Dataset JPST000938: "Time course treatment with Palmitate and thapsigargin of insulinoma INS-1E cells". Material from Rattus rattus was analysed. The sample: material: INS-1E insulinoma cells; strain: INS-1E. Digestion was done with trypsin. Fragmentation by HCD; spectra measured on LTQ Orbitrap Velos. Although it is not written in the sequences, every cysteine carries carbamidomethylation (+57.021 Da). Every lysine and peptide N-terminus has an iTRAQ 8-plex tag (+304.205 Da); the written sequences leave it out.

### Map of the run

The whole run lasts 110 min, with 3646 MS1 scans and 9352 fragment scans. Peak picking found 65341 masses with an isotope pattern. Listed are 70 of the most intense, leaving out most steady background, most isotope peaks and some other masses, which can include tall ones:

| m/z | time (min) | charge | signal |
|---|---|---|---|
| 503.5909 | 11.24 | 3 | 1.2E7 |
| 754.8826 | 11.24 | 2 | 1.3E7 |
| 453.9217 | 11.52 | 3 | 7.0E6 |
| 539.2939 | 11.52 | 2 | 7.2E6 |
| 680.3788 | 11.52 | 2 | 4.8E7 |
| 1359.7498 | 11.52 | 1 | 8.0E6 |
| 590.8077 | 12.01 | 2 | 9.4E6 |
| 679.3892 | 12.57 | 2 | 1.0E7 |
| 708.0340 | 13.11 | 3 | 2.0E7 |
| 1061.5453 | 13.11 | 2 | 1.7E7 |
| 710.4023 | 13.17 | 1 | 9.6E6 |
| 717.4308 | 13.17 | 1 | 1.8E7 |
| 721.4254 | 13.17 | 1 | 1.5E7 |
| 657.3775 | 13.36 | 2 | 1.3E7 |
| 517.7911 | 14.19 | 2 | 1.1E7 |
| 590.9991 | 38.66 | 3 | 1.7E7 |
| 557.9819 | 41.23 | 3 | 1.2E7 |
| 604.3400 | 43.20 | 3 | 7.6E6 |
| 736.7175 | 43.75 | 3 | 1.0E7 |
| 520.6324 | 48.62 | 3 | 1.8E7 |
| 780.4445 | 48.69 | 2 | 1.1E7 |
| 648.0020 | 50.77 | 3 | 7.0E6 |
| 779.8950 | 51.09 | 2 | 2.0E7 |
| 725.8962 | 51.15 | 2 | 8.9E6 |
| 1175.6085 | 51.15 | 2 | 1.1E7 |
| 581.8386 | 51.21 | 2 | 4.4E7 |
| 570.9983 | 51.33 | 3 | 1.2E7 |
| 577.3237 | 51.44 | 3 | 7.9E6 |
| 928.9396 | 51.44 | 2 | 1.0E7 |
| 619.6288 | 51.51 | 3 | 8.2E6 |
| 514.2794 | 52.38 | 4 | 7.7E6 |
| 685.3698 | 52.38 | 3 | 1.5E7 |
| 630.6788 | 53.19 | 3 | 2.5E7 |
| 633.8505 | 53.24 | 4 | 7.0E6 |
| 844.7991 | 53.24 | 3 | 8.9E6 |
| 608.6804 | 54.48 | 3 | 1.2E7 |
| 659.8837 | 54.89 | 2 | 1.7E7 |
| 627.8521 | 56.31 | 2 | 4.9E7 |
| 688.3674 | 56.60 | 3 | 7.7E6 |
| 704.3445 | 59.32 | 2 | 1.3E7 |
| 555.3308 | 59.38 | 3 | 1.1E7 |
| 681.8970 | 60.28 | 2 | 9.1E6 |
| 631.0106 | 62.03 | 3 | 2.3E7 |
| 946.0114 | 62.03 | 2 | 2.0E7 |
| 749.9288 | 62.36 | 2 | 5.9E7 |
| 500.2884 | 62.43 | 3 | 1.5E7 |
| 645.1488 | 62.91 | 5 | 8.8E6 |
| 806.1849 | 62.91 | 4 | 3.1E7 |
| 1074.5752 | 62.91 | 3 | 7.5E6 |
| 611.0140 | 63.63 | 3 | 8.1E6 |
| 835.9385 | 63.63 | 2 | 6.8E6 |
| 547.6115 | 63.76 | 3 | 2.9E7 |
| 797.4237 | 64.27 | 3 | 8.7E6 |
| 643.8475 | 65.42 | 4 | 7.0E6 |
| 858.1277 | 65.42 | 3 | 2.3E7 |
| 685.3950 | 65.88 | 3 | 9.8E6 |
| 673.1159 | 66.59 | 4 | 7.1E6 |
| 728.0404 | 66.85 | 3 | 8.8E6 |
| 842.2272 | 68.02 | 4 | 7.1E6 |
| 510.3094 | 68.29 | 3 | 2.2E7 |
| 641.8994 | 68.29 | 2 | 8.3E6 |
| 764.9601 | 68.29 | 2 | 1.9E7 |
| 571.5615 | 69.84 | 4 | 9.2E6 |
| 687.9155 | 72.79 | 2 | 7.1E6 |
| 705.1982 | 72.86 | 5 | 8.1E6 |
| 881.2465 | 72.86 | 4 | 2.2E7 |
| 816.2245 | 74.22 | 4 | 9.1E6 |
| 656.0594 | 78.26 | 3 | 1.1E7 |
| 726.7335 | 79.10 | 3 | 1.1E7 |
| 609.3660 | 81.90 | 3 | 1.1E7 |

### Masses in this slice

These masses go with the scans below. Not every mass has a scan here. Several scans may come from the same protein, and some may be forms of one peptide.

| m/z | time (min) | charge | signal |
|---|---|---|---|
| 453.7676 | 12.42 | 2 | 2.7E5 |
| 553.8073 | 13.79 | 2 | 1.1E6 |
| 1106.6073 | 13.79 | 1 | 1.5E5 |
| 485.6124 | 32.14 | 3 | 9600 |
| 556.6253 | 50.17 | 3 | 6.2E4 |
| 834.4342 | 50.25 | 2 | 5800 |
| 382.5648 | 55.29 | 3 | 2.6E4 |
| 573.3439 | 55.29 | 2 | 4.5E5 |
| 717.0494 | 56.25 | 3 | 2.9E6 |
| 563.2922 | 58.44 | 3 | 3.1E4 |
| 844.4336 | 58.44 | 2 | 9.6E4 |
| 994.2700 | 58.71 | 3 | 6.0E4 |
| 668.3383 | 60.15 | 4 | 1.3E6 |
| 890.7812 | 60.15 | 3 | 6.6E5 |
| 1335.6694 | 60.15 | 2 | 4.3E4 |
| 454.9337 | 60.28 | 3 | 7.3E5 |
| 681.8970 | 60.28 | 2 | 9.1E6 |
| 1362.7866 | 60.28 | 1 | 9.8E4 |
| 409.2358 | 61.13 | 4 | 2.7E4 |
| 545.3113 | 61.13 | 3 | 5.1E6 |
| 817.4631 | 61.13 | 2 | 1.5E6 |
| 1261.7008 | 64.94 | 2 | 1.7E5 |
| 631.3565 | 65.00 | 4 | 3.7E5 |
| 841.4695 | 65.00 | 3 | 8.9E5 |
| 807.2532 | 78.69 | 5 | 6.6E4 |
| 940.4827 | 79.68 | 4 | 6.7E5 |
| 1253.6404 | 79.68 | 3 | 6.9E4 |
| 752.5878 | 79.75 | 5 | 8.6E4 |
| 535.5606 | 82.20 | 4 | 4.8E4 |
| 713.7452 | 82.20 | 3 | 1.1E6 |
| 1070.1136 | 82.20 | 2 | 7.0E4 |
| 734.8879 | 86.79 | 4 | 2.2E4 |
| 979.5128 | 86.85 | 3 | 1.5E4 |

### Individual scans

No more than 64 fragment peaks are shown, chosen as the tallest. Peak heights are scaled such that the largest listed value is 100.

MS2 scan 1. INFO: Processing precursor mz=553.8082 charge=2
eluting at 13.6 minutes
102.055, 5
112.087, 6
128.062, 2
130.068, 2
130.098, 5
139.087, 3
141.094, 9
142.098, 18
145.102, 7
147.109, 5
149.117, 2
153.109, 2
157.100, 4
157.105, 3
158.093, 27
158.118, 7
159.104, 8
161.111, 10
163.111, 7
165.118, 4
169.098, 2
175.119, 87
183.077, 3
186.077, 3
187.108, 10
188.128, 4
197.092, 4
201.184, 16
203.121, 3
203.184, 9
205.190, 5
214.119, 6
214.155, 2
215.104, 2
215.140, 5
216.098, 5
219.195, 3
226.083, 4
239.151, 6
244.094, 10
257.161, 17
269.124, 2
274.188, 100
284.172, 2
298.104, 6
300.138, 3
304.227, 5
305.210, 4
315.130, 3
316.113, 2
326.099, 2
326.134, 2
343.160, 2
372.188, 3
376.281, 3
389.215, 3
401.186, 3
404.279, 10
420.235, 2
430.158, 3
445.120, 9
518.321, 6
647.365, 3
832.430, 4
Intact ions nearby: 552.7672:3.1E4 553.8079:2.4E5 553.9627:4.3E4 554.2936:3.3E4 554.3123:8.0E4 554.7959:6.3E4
Annotated peaks: {"y1": 175.119, "y2": 274.188, "y3": 389.215, "b1": 404.279, "b2": 518.321, "b3": 647.365, "y1-H2O": 157.105, "y1-NH3": 158.093, "y2-NH3": 257.161, "y3-NH3": 372.188, "a1": 376.281, "int(DV-CO)": 187.108, "int(DV)": 215.104, "int(NE-CO)": 216.098, "int(NE-H2O)": 226.083, "int(NE)": 244.094, "int(EAD-H2O)": 298.104, "int(NEA)": 315.130, "int(EAD)": 316.113, "int(NEAD)": 430.158, "imm(E)": 102.055, "imm(R-NH3)": 112.087, "tag ion": 305.210}
Suggested sequence: VNEADVR
How sure: very high, 99%
Protein: Disks large homolog 1 (Dlg1, Q62696, Rattus norvegicus)

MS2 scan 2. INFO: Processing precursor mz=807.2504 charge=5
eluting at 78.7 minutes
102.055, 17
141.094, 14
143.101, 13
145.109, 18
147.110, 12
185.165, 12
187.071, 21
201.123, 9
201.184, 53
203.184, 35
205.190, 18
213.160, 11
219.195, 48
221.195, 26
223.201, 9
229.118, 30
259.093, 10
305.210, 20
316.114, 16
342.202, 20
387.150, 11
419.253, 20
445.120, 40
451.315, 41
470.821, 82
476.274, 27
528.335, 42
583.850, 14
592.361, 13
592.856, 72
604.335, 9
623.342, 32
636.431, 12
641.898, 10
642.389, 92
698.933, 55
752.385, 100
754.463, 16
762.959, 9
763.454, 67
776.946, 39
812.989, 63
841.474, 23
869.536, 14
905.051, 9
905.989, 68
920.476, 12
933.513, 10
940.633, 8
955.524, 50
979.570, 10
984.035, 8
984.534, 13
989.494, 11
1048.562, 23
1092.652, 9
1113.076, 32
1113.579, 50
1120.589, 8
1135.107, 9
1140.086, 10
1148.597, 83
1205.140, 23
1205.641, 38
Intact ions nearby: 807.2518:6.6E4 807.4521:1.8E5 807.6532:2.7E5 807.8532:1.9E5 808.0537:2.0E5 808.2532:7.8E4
Annotated peaks: {"y1": 451.315, "y3": 940.633, "y3²⁺": 470.821, "y5²⁺": 592.361, "y6²⁺": 641.898, "y8²⁺": 762.959, "b1": 419.253, "b2": 476.274, "b3": 623.342, "b4": 752.385, "b6": 920.476, "b8": 1120.589, "b9²⁺": 776.946, "b10²⁺": 841.474, "b11²⁺": 905.989, "b12²⁺": 955.524, "b13²⁺": 984.035, "b14²⁺": 1048.562, "b15²⁺": 1113.076, "b16²⁺": 1148.597, "b17²⁺": 1205.140, "y5-NH3²⁺": 583.850, "b7-H2O": 989.494, "b16-NH3²⁺": 1140.086, "int(IV-CO)": 185.165, "int(GE)": 187.071, "int(SL)": 201.123, "int(IV)": 213.160, "int(EV)": 229.118, "int(EE)": 259.093, "int(GEE)": 316.114, "int(IVE)": 342.202, "int(GEEA)": 387.150, "imm(E)": 102.055, "tag ion": 305.210, "b13²⁺ 13C": 984.534, "b15²⁺ 13C": 1113.579, "b17²⁺ 13C": 1205.641}
Suggested sequence: NGFEPASLKEEVGEEAIVELVENGKK
How sure: high, 90%
Protein: Myosin-9 (Myh9, Q62812, Rattus norvegicus)

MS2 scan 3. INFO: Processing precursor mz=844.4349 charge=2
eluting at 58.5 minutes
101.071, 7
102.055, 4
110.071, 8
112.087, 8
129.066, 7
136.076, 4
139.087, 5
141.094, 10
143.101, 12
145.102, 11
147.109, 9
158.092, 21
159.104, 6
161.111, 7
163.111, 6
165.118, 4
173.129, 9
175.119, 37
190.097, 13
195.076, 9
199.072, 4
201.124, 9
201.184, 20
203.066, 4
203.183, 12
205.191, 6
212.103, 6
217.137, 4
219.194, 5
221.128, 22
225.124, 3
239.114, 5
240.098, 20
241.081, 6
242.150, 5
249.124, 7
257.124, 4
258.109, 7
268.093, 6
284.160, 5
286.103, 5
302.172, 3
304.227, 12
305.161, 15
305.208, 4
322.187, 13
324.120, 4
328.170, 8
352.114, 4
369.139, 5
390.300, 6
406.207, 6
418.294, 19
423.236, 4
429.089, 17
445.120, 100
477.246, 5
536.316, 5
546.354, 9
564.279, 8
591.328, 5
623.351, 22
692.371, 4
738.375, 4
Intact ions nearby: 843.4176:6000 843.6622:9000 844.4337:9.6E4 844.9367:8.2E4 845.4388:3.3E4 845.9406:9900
Annotated peaks: {"y1": 175.119, "y2": 322.187, "y3": 423.236, "y4": 536.316, "y5": 623.351, "y6": 738.375, "b1": 418.294, "b2": 546.354, "y1-NH3": 158.092, "y2-NH3": 305.161, "y3-NH3": 406.207, "a1": 390.300, "int(SLT-H2O)": 284.160, "int(SLT)": 302.172, "imm(Q)": 101.071, "imm(E)": 102.055, "imm(R-NH3)": 112.087, "tag ion": 305.208}
Suggested sequence: LQQEM[Oxidation]DSLTFR
How sure: very high, 99%
Protein: Protein phosphatase 1 regulatory subunit 21 (Ppp1r21, F1LYZ8, Rattus norvegicus)

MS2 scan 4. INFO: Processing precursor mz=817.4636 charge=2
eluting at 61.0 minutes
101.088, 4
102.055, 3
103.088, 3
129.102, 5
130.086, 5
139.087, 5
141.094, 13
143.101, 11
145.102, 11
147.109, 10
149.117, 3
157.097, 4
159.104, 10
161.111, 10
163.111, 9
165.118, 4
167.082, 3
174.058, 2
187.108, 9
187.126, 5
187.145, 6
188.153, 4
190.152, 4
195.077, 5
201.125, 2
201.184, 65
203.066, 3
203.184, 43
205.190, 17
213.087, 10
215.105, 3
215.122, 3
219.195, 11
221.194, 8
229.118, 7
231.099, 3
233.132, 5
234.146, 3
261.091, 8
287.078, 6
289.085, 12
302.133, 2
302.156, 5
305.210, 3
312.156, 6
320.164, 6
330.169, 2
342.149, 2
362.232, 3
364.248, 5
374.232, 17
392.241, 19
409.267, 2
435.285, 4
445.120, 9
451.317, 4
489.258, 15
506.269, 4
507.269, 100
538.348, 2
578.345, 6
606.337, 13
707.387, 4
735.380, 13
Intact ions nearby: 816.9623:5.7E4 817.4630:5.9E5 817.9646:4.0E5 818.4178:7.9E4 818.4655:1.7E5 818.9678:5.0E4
Annotated peaks: {"y1": 451.317, "y2": 538.348, "b1": 392.241, "b2": 507.269, "b3": 606.337, "b4": 735.380, "b2-H2O": 489.258, "a1": 364.248, "a3": 578.345, "a4": 707.387, "int(VET-H2O)": 312.156, "int(VET)": 330.169, "imm(E)": 102.055, "tag ion": 305.210}
Suggested sequence: SDVETIFSK
How sure: very high, 99%
Protein: RALY heterogeneous nuclear ribonucleoprotein (Raly, E9PTI6, Rattus norvegicus)

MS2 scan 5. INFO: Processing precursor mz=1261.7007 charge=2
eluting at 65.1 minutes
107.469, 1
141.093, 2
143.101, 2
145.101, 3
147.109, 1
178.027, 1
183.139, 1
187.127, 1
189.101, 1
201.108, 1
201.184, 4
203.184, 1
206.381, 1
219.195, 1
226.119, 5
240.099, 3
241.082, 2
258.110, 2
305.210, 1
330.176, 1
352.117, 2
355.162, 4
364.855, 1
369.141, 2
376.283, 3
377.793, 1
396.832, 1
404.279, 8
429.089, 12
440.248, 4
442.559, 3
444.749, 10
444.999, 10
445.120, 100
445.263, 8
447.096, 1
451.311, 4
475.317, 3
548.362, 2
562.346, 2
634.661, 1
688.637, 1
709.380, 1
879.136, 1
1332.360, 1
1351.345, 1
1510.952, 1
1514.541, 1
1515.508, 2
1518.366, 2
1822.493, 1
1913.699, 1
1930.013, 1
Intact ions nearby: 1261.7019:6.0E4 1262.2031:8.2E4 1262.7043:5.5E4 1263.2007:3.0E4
Annotated peaks: {"y1": 451.311, "y2": 548.362, "b1": 404.279, "b2": 475.317, "b3": 562.346, "b4": 709.380, "a1": 376.283, "tag ion": 305.210}
Suggested sequence: VASM[Oxidation]PQEEQELVVTIPK
How sure: high, 90%
Protein: Bromodomain-containing protein 2 (Brd2, Q6MGA9, Rattus norvegicus)

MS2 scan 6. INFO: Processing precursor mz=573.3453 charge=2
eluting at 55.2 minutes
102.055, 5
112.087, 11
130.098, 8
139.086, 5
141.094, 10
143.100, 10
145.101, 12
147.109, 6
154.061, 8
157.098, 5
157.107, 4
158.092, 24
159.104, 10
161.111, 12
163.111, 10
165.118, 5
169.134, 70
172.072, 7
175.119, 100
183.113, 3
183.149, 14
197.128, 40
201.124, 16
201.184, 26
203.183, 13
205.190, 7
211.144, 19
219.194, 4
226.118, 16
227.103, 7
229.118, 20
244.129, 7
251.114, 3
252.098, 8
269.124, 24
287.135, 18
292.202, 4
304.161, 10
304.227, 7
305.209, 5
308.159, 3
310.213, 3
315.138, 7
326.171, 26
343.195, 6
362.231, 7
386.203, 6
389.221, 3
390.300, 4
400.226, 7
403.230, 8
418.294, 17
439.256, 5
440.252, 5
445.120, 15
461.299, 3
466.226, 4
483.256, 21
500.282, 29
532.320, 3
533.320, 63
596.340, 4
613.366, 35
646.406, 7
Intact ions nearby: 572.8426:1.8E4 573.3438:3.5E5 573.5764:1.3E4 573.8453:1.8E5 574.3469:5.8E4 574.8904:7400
Annotated peaks: {"y1": 175.119, "y2": 304.161, "y3": 403.230, "y4": 500.282, "y5": 613.366, "b1": 418.294, "b2": 533.320, "b3": 646.406, "y1-H2O": 157.107, "y1-NH3": 158.092, "y2-NH3": 287.135, "y3-NH3": 386.203, "y4-NH3": 483.256, "y5-NH3": 596.340, "a1": 390.300, "int(LPV)": 310.213, "int(DLP)": 326.171, "int(LPVE)": 439.256, "imm(E)": 102.055, "imm(R-NH3)": 112.087, "tag ion": 305.209}
Suggested sequence: LDLPVER
How sure: high, 95%
Protein: CTP synthase (Ctps1, A0ABK0L143, Rattus norvegicus)

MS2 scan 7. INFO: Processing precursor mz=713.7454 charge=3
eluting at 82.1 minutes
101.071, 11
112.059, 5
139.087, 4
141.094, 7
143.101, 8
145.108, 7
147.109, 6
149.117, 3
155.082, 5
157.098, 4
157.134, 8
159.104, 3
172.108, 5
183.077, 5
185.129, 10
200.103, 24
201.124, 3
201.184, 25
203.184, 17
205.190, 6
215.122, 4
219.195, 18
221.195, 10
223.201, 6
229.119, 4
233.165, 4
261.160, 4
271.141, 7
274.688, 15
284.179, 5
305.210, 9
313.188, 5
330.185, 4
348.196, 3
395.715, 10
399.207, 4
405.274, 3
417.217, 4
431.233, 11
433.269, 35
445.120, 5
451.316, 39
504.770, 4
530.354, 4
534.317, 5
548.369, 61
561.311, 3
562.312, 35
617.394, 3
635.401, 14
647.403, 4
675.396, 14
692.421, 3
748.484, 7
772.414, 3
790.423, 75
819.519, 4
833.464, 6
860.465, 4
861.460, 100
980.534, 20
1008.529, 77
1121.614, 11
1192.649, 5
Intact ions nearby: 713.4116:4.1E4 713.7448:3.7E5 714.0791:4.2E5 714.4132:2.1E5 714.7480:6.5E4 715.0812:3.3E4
Annotated peaks: {"y1": 451.316, "y2": 548.369, "y2²⁺": 274.688, "y3": 635.401, "y4": 748.484, "y5": 819.519, "b1": 433.269, "b2": 562.312, "b3": 675.396, "b4": 790.423, "b5": 861.460, "b6": 1008.529, "b7": 1121.614, "b8": 1192.649, "y2-H2O": 530.354, "y3-H2O": 617.394, "b4-H2O": 772.414, "a1": 405.274, "a2": 534.317, "a3": 647.403, "a5": 833.464, "a6": 980.534, "int(LA-CO)": 157.134, "int(AQ-CO)": 172.108, "int(LA)": 185.129, "int(AQ)": 200.103, "int(LS)": 201.124, "int(LD)": 229.119, "int(FL-CO)": 233.165, "int(FL)": 261.160, "int(AQA)": 271.141, "int(LAQ)": 313.188, "imm(Q)": 101.071, "tag ion": 305.210}
Suggested sequence: QELDAFLAQALSPK
How sure: very high, 99%
Protein: Family with sequence similarity 120 member A (Fam120a, D4AB03, Rattus norvegicus)

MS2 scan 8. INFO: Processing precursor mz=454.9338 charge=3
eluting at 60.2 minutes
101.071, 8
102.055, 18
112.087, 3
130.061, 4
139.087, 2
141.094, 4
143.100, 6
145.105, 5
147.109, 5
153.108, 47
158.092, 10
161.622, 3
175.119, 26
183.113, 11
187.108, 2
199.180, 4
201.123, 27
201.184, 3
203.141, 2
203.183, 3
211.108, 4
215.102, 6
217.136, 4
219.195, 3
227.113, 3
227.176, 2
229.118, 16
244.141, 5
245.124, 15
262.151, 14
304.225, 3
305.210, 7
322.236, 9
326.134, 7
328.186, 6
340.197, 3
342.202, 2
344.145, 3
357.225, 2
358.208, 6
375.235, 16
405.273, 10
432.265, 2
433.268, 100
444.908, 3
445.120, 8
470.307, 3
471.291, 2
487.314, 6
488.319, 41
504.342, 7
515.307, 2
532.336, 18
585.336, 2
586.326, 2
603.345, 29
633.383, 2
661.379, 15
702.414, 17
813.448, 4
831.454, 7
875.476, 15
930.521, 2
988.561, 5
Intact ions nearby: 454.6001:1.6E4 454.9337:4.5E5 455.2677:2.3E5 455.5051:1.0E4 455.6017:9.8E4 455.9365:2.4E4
Annotated peaks: {"y1": 175.119, "y2": 262.151, "y3": 375.235, "y4": 488.319, "y5": 603.345, "y6": 702.414, "y7": 831.454, "y8": 930.521, "b1": 433.268, "b2": 532.336, "b3": 661.379, "b5": 875.476, "b6": 988.561, "y1-NH3": 158.092, "y2-H2O": 244.141, "y2-NH3": 245.124, "y3-H2O": 357.225, "y3-NH3": 358.208, "y4-H2O": 470.307, "y4-NH3": 471.291, "y5-H2O": 585.336, "y7-H2O": 813.448, "b2-NH3": 515.307, "a1": 405.273, "a2": 504.342, "a3": 633.383, "int(LS-H2O)": 183.113, "int(VD-CO)": 187.108, "int(LL-CO)": 199.180, "int(LS)": 201.123, "int(VE-H2O)": 211.108, "int(VD)": 215.102, "int(LL)": 227.176, "int(VE)": 229.118, "int(EVD-H2O)": 326.134, "int(VEV)": 328.186, "int(DLL)": 342.202, "int(EVD)": 344.145, "imm(Q)": 101.071, "imm(E)": 102.055, "imm(R-NH3)": 112.087, "tag ion": 305.210}
Suggested sequence: QVEVDLLSR
How sure: very high, 99%
Protein: Ceramide synthase 2 (Cers2, G3V8V4, Rattus norvegicus)

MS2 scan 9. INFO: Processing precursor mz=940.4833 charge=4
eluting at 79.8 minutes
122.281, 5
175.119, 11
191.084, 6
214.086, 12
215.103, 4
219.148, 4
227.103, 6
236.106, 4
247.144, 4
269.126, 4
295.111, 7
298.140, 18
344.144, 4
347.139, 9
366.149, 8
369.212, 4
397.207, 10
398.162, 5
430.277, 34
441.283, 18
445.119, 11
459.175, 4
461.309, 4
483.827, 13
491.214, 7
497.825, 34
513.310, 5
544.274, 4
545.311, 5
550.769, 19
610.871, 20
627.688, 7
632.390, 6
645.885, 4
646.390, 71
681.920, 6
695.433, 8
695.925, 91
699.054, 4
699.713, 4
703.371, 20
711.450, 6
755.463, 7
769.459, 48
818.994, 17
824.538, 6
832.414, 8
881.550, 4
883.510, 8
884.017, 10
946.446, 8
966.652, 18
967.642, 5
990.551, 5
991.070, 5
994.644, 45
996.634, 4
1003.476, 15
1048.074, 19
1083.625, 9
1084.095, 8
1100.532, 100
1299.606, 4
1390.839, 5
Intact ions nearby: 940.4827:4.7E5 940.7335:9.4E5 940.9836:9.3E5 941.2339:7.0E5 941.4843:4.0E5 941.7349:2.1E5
Annotated peaks: {"y1": 175.119, "y4": 430.277, "y7": 703.371, "y8": 832.414, "y9": 946.446, "y10": 1003.476, "y11": 1100.532, "y11²⁺": 550.769, "b1": 461.309, "b3": 711.450, "b4": 824.538, "b5": 881.550, "b5²⁺": 441.283, "b6": 994.644, "b6²⁺": 497.825, "b8²⁺": 610.871, "b9²⁺": 646.390, "b10": 1390.839, "b10²⁺": 695.925, "b11²⁺": 769.459, "b11³⁺": 513.310, "b12²⁺": 818.994, "b13²⁺": 883.510, "b14³⁺": 627.688, "b15²⁺": 990.551, "b16²⁺": 1048.074, "b16³⁺": 699.054, "a6": 966.652, "int(DV)": 215.103, "int(VF-CO)": 219.148, "int(PE)": 227.103, "int(VF)": 247.144, "int(PGN)": 269.126, "int(FM[Oxidation])": 295.111, "int(PEA)": 298.140, "int(VED)": 344.144, "int(M[Oxidation]AQ)": 347.139, "int(AFM[Oxidation])": 366.149, "int(GIPE)": 397.207, "int(PGNE)": 398.162, "int(EDVD)": 459.175, "int(FVED)": 491.214, "int(PEAVF)": 544.274, "b13²⁺ 13C": 884.017, "a6 13C": 967.642}
Suggested sequence: RLHLGIPEAVFVEDVDAFM[Oxidation]AQPGNESADAALR
How sure: very high, 99%
Protein: Prefoldin subunit 3 (Vbp1, A6KU95, Rattus norvegicus)

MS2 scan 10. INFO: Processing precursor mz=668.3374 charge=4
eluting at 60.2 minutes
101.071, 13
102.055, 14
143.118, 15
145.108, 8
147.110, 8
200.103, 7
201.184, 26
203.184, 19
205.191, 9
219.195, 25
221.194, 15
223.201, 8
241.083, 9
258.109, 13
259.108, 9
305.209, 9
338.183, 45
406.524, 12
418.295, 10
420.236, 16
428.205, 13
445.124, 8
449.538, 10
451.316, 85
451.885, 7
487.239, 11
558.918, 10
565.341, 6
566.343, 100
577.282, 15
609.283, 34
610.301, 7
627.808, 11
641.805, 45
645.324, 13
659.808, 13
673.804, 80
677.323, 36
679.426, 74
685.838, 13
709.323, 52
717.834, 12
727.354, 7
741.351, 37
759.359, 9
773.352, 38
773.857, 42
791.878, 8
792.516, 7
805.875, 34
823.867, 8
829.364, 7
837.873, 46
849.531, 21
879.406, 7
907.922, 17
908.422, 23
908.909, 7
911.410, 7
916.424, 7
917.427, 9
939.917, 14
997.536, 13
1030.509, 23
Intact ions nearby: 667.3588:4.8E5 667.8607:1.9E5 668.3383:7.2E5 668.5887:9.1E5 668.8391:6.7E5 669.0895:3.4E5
Annotated peaks: {"y1": 451.316, "y2": 566.343, "y3": 679.426, "y4": 792.516, "y5": 849.531, "b1": 420.236, "b5²⁺": 487.239, "b7²⁺": 609.283, "b8²⁺": 673.804, "b9²⁺": 709.323, "b10²⁺": 773.352, "b11²⁺": 837.873, "b12²⁺": 911.410, "b13²⁺": 939.917, "b11-NH3²⁺": 829.364, "int(AQ)": 200.103, "int(QE)": 258.109, "imm(Q)": 101.071, "imm(E)": 102.055, "tag ion": 305.209, "b10²⁺ 13C": 773.857}
Suggested sequence: DRYM[Oxidation]SPM[Oxidation]EAQEFGILDK
How sure: very high, 99%
Protein: ATP-dependent Clp protease proteolytic subunit (Clpp, A6KQT9, Rattus norvegicus)

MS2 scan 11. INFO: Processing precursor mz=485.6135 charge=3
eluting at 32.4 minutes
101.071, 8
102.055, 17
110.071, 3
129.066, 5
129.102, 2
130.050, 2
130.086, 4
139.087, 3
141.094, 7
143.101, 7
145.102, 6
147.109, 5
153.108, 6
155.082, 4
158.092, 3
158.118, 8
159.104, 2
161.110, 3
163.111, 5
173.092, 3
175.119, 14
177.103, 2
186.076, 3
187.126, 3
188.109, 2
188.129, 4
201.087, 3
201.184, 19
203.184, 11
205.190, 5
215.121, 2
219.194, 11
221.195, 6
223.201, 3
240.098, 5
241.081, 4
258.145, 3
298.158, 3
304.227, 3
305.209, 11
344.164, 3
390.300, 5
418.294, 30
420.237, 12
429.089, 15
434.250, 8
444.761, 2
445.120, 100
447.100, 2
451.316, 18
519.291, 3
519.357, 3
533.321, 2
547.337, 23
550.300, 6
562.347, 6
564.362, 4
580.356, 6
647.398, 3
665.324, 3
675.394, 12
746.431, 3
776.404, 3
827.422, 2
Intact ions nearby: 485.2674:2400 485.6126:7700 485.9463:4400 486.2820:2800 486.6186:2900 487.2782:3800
Annotated peaks: {"y1": 451.316, "y2": 580.356, "b1": 418.294, "b2": 547.337, "b3": 675.394, "b4": 746.431, "y2-H2O": 562.347, "a1": 390.300, "a3": 647.398, "imm(Q)": 101.071, "imm(E)": 102.055, "tag ion": 305.209}
Suggested sequence: LEQAEEK
How sure: very high, 98%
Protein: Golgin B1 (Golgb1, G3V6A8, Rattus norvegicus)

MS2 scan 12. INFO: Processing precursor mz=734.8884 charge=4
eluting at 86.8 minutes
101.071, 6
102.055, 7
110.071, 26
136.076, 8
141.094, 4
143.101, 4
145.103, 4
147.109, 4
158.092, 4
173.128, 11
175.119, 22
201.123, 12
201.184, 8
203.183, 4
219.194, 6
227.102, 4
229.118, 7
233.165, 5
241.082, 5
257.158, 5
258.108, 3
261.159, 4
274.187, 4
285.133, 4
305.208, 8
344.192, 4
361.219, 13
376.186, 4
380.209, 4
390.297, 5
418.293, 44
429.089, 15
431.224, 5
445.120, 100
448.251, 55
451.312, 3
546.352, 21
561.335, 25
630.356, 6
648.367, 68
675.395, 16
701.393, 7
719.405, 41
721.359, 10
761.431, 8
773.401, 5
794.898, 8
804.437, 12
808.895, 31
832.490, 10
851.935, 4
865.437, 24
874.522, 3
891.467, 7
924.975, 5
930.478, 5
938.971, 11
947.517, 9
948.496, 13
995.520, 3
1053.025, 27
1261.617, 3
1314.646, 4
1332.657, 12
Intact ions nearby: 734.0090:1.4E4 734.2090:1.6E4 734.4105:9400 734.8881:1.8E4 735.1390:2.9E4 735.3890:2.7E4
Annotated peaks: {"y1": 175.119, "y2": 274.187, "y3": 361.219, "y4": 448.251, "y5": 561.335, "y6": 648.367, "y7": 719.405, "y8": 832.490, "y9": 947.517, "b1": 418.293, "b2": 546.352, "b3": 675.395, "b4": 804.437, "b5": 891.467, "b6": 948.496, "b9": 1261.617, "b10": 1332.657, "b12²⁺": 808.895, "b13²⁺": 865.437, "b14²⁺": 938.971, "b15²⁺": 995.520, "b16²⁺": 1053.025, "y1-NH3": 158.092, "y2-NH3": 257.158, "y3-NH3": 344.192, "y4-NH3": 431.224, "y6-H2O": 630.356, "y7-H2O": 701.393, "b6-H2O": 930.478, "b10-H2O": 1314.646, "a1": 390.297, "int(SL-CO)": 173.128, "int(SL)": 201.123, "int(PE)": 227.102, "int(LD)": 229.118, "int(FL-CO)": 233.165, "int(QE)": 258.108, "int(FL)": 261.159, "int(HF)": 285.133, "int(FLD)": 376.186, "imm(Q)": 101.071, "imm(E)": 102.055, "imm(H)": 110.071, "tag ion": 305.208}
Suggested sequence: IQEESGPESAHFLFLDLASLSSVR
How sure: very high, 99%
Protein: Polyprenol dehydrogenase (Dhrsx, A0A8J8YGQ6, Rattus norvegicus)

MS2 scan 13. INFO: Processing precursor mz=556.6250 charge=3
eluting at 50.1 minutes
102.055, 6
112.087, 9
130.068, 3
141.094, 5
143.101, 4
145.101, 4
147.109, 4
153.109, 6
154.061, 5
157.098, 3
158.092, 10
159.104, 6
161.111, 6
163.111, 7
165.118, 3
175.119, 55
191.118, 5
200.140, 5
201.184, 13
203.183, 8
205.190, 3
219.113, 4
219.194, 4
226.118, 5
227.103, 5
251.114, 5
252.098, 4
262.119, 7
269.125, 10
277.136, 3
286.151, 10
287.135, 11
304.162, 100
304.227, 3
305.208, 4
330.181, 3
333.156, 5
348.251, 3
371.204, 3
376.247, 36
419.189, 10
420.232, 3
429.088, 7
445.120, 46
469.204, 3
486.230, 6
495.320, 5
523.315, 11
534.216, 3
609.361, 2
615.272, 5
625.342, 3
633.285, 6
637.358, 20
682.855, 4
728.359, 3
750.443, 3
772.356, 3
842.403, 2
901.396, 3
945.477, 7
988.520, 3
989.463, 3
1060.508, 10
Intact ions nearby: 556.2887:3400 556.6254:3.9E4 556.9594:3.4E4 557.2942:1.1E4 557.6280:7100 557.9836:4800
Annotated peaks: {"y1": 175.119, "y2": 304.162, "y3": 419.189, "y4": 534.216, "y5": 633.285, "b1": 376.247, "b2": 523.315, "b3": 637.358, "b4": 750.443, "b8²⁺": 625.342, "b9²⁺": 682.855, "y1-NH3": 158.092, "y2-H2O": 286.151, "y2-NH3": 287.135, "y5-H2O": 615.272, "y6-NH3": 772.356, "y7-NH3": 901.396, "a1": 348.251, "a2": 495.320, "a3": 609.361, "int(FN)": 262.119, "int(RVD)": 371.204, "int(RVDD)": 486.230, "imm(E)": 102.055, "imm(R-NH3)": 112.087, "tag ion": 305.208}
Suggested sequence: AFNIERVDDER
How sure: very high, 99%
Protein: NAD kinase 2, mitochondrial (Nadk2, Q1HCL7, Rattus norvegicus)

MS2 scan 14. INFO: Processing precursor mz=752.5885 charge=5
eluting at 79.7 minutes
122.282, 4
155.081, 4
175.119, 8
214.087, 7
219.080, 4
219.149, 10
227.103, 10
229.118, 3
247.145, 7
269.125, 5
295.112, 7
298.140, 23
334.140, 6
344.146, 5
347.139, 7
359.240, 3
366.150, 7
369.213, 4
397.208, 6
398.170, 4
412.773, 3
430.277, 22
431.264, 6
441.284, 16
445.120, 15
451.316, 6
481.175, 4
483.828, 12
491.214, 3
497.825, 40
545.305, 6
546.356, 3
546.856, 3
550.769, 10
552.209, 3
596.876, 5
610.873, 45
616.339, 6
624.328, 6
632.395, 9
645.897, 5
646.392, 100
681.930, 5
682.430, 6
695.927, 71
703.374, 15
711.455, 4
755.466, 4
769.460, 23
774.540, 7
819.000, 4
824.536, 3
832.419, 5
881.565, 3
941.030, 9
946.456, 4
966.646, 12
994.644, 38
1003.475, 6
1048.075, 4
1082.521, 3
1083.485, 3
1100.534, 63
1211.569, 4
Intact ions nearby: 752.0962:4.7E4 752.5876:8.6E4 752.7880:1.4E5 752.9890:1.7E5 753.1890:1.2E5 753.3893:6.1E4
Same neutral mass as scan 9, at another charge and at about the same time. Shared peaks include scan 9's y1, y4, y7, y8, y9, y10, y11 and y11²⁺.
Annotated peaks: {"y1": 175.119, "y3": 359.240, "y4": 430.277, "y5": 545.305, "y6": 616.339, "y7": 703.374, "y8": 832.419, "y9": 946.456, "y10": 1003.475, "y11": 1100.534, "y11²⁺": 550.769, "b3": 711.455, "b4": 824.536, "b4²⁺": 412.773, "b5": 881.565, "b5²⁺": 441.284, "b6": 994.644, "b6²⁺": 497.825, "b7²⁺": 546.356, "b8²⁺": 610.873, "b9²⁺": 646.392, "b9³⁺": 431.264, "b10²⁺": 695.927, "b11²⁺": 769.460, "b12²⁺": 819.000, "b14²⁺": 941.030, "b16²⁺": 1048.075, "y11-H2O": 1082.521, "y12-NH3": 1211.569, "a6": 966.646, "int(PG)": 155.081, "int(M[Oxidation]A)": 219.080, "int(VF-CO)": 219.149, "int(PE)": 227.103, "int(VE)": 229.118, "int(VF)": 247.145, "int(PGN)": 269.125, "int(FM[Oxidation])": 295.112, "int(PEA)": 298.140, "int(DAF)": 334.140, "int(VED)": 344.146, "int(M[Oxidation]AQ)": 347.139, "int(AFM[Oxidation])": 366.150, "int(GIPE)": 397.208, "int(PGNE)": 398.170, "int(DAFM[Oxidation])": 481.175, "int(FVED)": 491.214, "b7²⁺ 13C": 546.856}
Suggested sequence: RLHLGIPEAVFVEDVDAFM[Oxidation]AQPGNESADAALR
How sure: very high, 99%
Protein: Prefoldin subunit 3 (Vbp1, A6KU95, Rattus norvegicus)

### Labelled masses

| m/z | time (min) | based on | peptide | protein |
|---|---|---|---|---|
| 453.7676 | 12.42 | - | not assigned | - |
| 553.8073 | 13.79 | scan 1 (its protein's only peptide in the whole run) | VNEADVR | Dlg1 (rests on one peptide) |
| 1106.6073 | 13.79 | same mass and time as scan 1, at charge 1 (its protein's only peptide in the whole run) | VNEADVR | Dlg1 (rests on one peptide) |
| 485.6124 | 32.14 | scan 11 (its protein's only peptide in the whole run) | LEQAEEK | Golgb1 (rests on one peptide) |
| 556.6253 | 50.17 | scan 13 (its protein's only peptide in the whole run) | AFNIERVDDER | Nadk2 (rests on one peptide) |
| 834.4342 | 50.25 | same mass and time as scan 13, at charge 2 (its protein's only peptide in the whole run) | AFNIERVDDER | Nadk2 (rests on one peptide) |
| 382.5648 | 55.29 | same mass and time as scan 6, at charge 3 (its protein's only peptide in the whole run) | LDLPVER | Ctps1 (rests on one peptide) |
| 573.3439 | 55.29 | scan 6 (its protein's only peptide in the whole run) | LDLPVER | Ctps1 (rests on one peptide) |
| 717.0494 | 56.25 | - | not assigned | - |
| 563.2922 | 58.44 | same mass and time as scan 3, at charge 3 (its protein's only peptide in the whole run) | LQQEM[Oxidation]DSLTFR | Ppp1r21 (rests on one peptide) |
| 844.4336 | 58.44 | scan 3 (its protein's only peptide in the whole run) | LQQEM[Oxidation]DSLTFR | Ppp1r21 (rests on one peptide) |
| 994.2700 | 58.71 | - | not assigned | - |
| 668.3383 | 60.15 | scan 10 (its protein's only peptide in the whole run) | DRYM[Oxidation]SPM[Oxidation]EAQEFGILDK | Clpp (rests on one peptide) |
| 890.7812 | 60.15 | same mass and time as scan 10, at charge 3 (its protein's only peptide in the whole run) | DRYM[Oxidation]SPM[Oxidation]EAQEFGILDK | Clpp (rests on one peptide) |
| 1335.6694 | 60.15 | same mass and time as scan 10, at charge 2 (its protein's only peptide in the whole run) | DRYM[Oxidation]SPM[Oxidation]EAQEFGILDK | Clpp (rests on one peptide) |
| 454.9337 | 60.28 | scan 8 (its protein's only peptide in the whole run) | QVEVDLLSR | Cers2 (rests on one peptide) |
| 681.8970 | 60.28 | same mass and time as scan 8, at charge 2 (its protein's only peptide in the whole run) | QVEVDLLSR | Cers2 (rests on one peptide) |
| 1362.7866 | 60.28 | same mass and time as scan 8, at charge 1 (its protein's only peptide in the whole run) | QVEVDLLSR | Cers2 (rests on one peptide) |
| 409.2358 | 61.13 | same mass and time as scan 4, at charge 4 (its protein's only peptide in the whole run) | SDVETIFSK | Raly (rests on one peptide) |
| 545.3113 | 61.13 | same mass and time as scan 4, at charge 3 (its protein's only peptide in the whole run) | SDVETIFSK | Raly (rests on one peptide) |
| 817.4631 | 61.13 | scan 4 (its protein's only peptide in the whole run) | SDVETIFSK | Raly (rests on one peptide) |
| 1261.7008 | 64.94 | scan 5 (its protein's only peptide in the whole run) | VASM[Oxidation]PQEEQELVVTIPK | Brd2 (rests on one peptide) |
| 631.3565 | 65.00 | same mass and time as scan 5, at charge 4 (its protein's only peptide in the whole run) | VASM[Oxidation]PQEEQELVVTIPK | Brd2 (rests on one peptide) |
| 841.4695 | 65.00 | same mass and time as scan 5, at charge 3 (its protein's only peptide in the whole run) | VASM[Oxidation]PQEEQELVVTIPK | Brd2 (rests on one peptide) |
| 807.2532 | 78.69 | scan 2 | NGFEPASLKEEVGEEAIVELVENGKK | Myh9 |
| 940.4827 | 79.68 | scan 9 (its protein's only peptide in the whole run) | RLHLGIPEAVFVEDVDAFM[Oxidation]AQPGNESADAALR | Vbp1 (rests on one peptide) |
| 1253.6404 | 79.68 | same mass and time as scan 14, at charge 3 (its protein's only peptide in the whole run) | RLHLGIPEAVFVEDVDAFM[Oxidation]AQPGNESADAALR | Vbp1 (rests on one peptide) |
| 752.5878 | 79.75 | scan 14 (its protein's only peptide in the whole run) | RLHLGIPEAVFVEDVDAFM[Oxidation]AQPGNESADAALR | Vbp1 (rests on one peptide) |
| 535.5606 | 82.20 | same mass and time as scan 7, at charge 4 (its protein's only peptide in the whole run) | QELDAFLAQALSPK | Fam120a (rests on one peptide) |
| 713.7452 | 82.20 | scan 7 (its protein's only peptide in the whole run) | QELDAFLAQALSPK | Fam120a (rests on one peptide) |
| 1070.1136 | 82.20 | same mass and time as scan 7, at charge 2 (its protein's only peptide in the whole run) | QELDAFLAQALSPK | Fam120a (rests on one peptide) |
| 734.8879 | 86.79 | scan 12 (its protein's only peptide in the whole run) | IQEESGPESAHFLFLDLASLSSVR | Dhrsx (rests on one peptide) |
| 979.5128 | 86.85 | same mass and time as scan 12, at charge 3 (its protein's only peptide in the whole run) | IQEESGPESAHFLFLDLASLSSVR | Dhrsx (rests on one peptide) |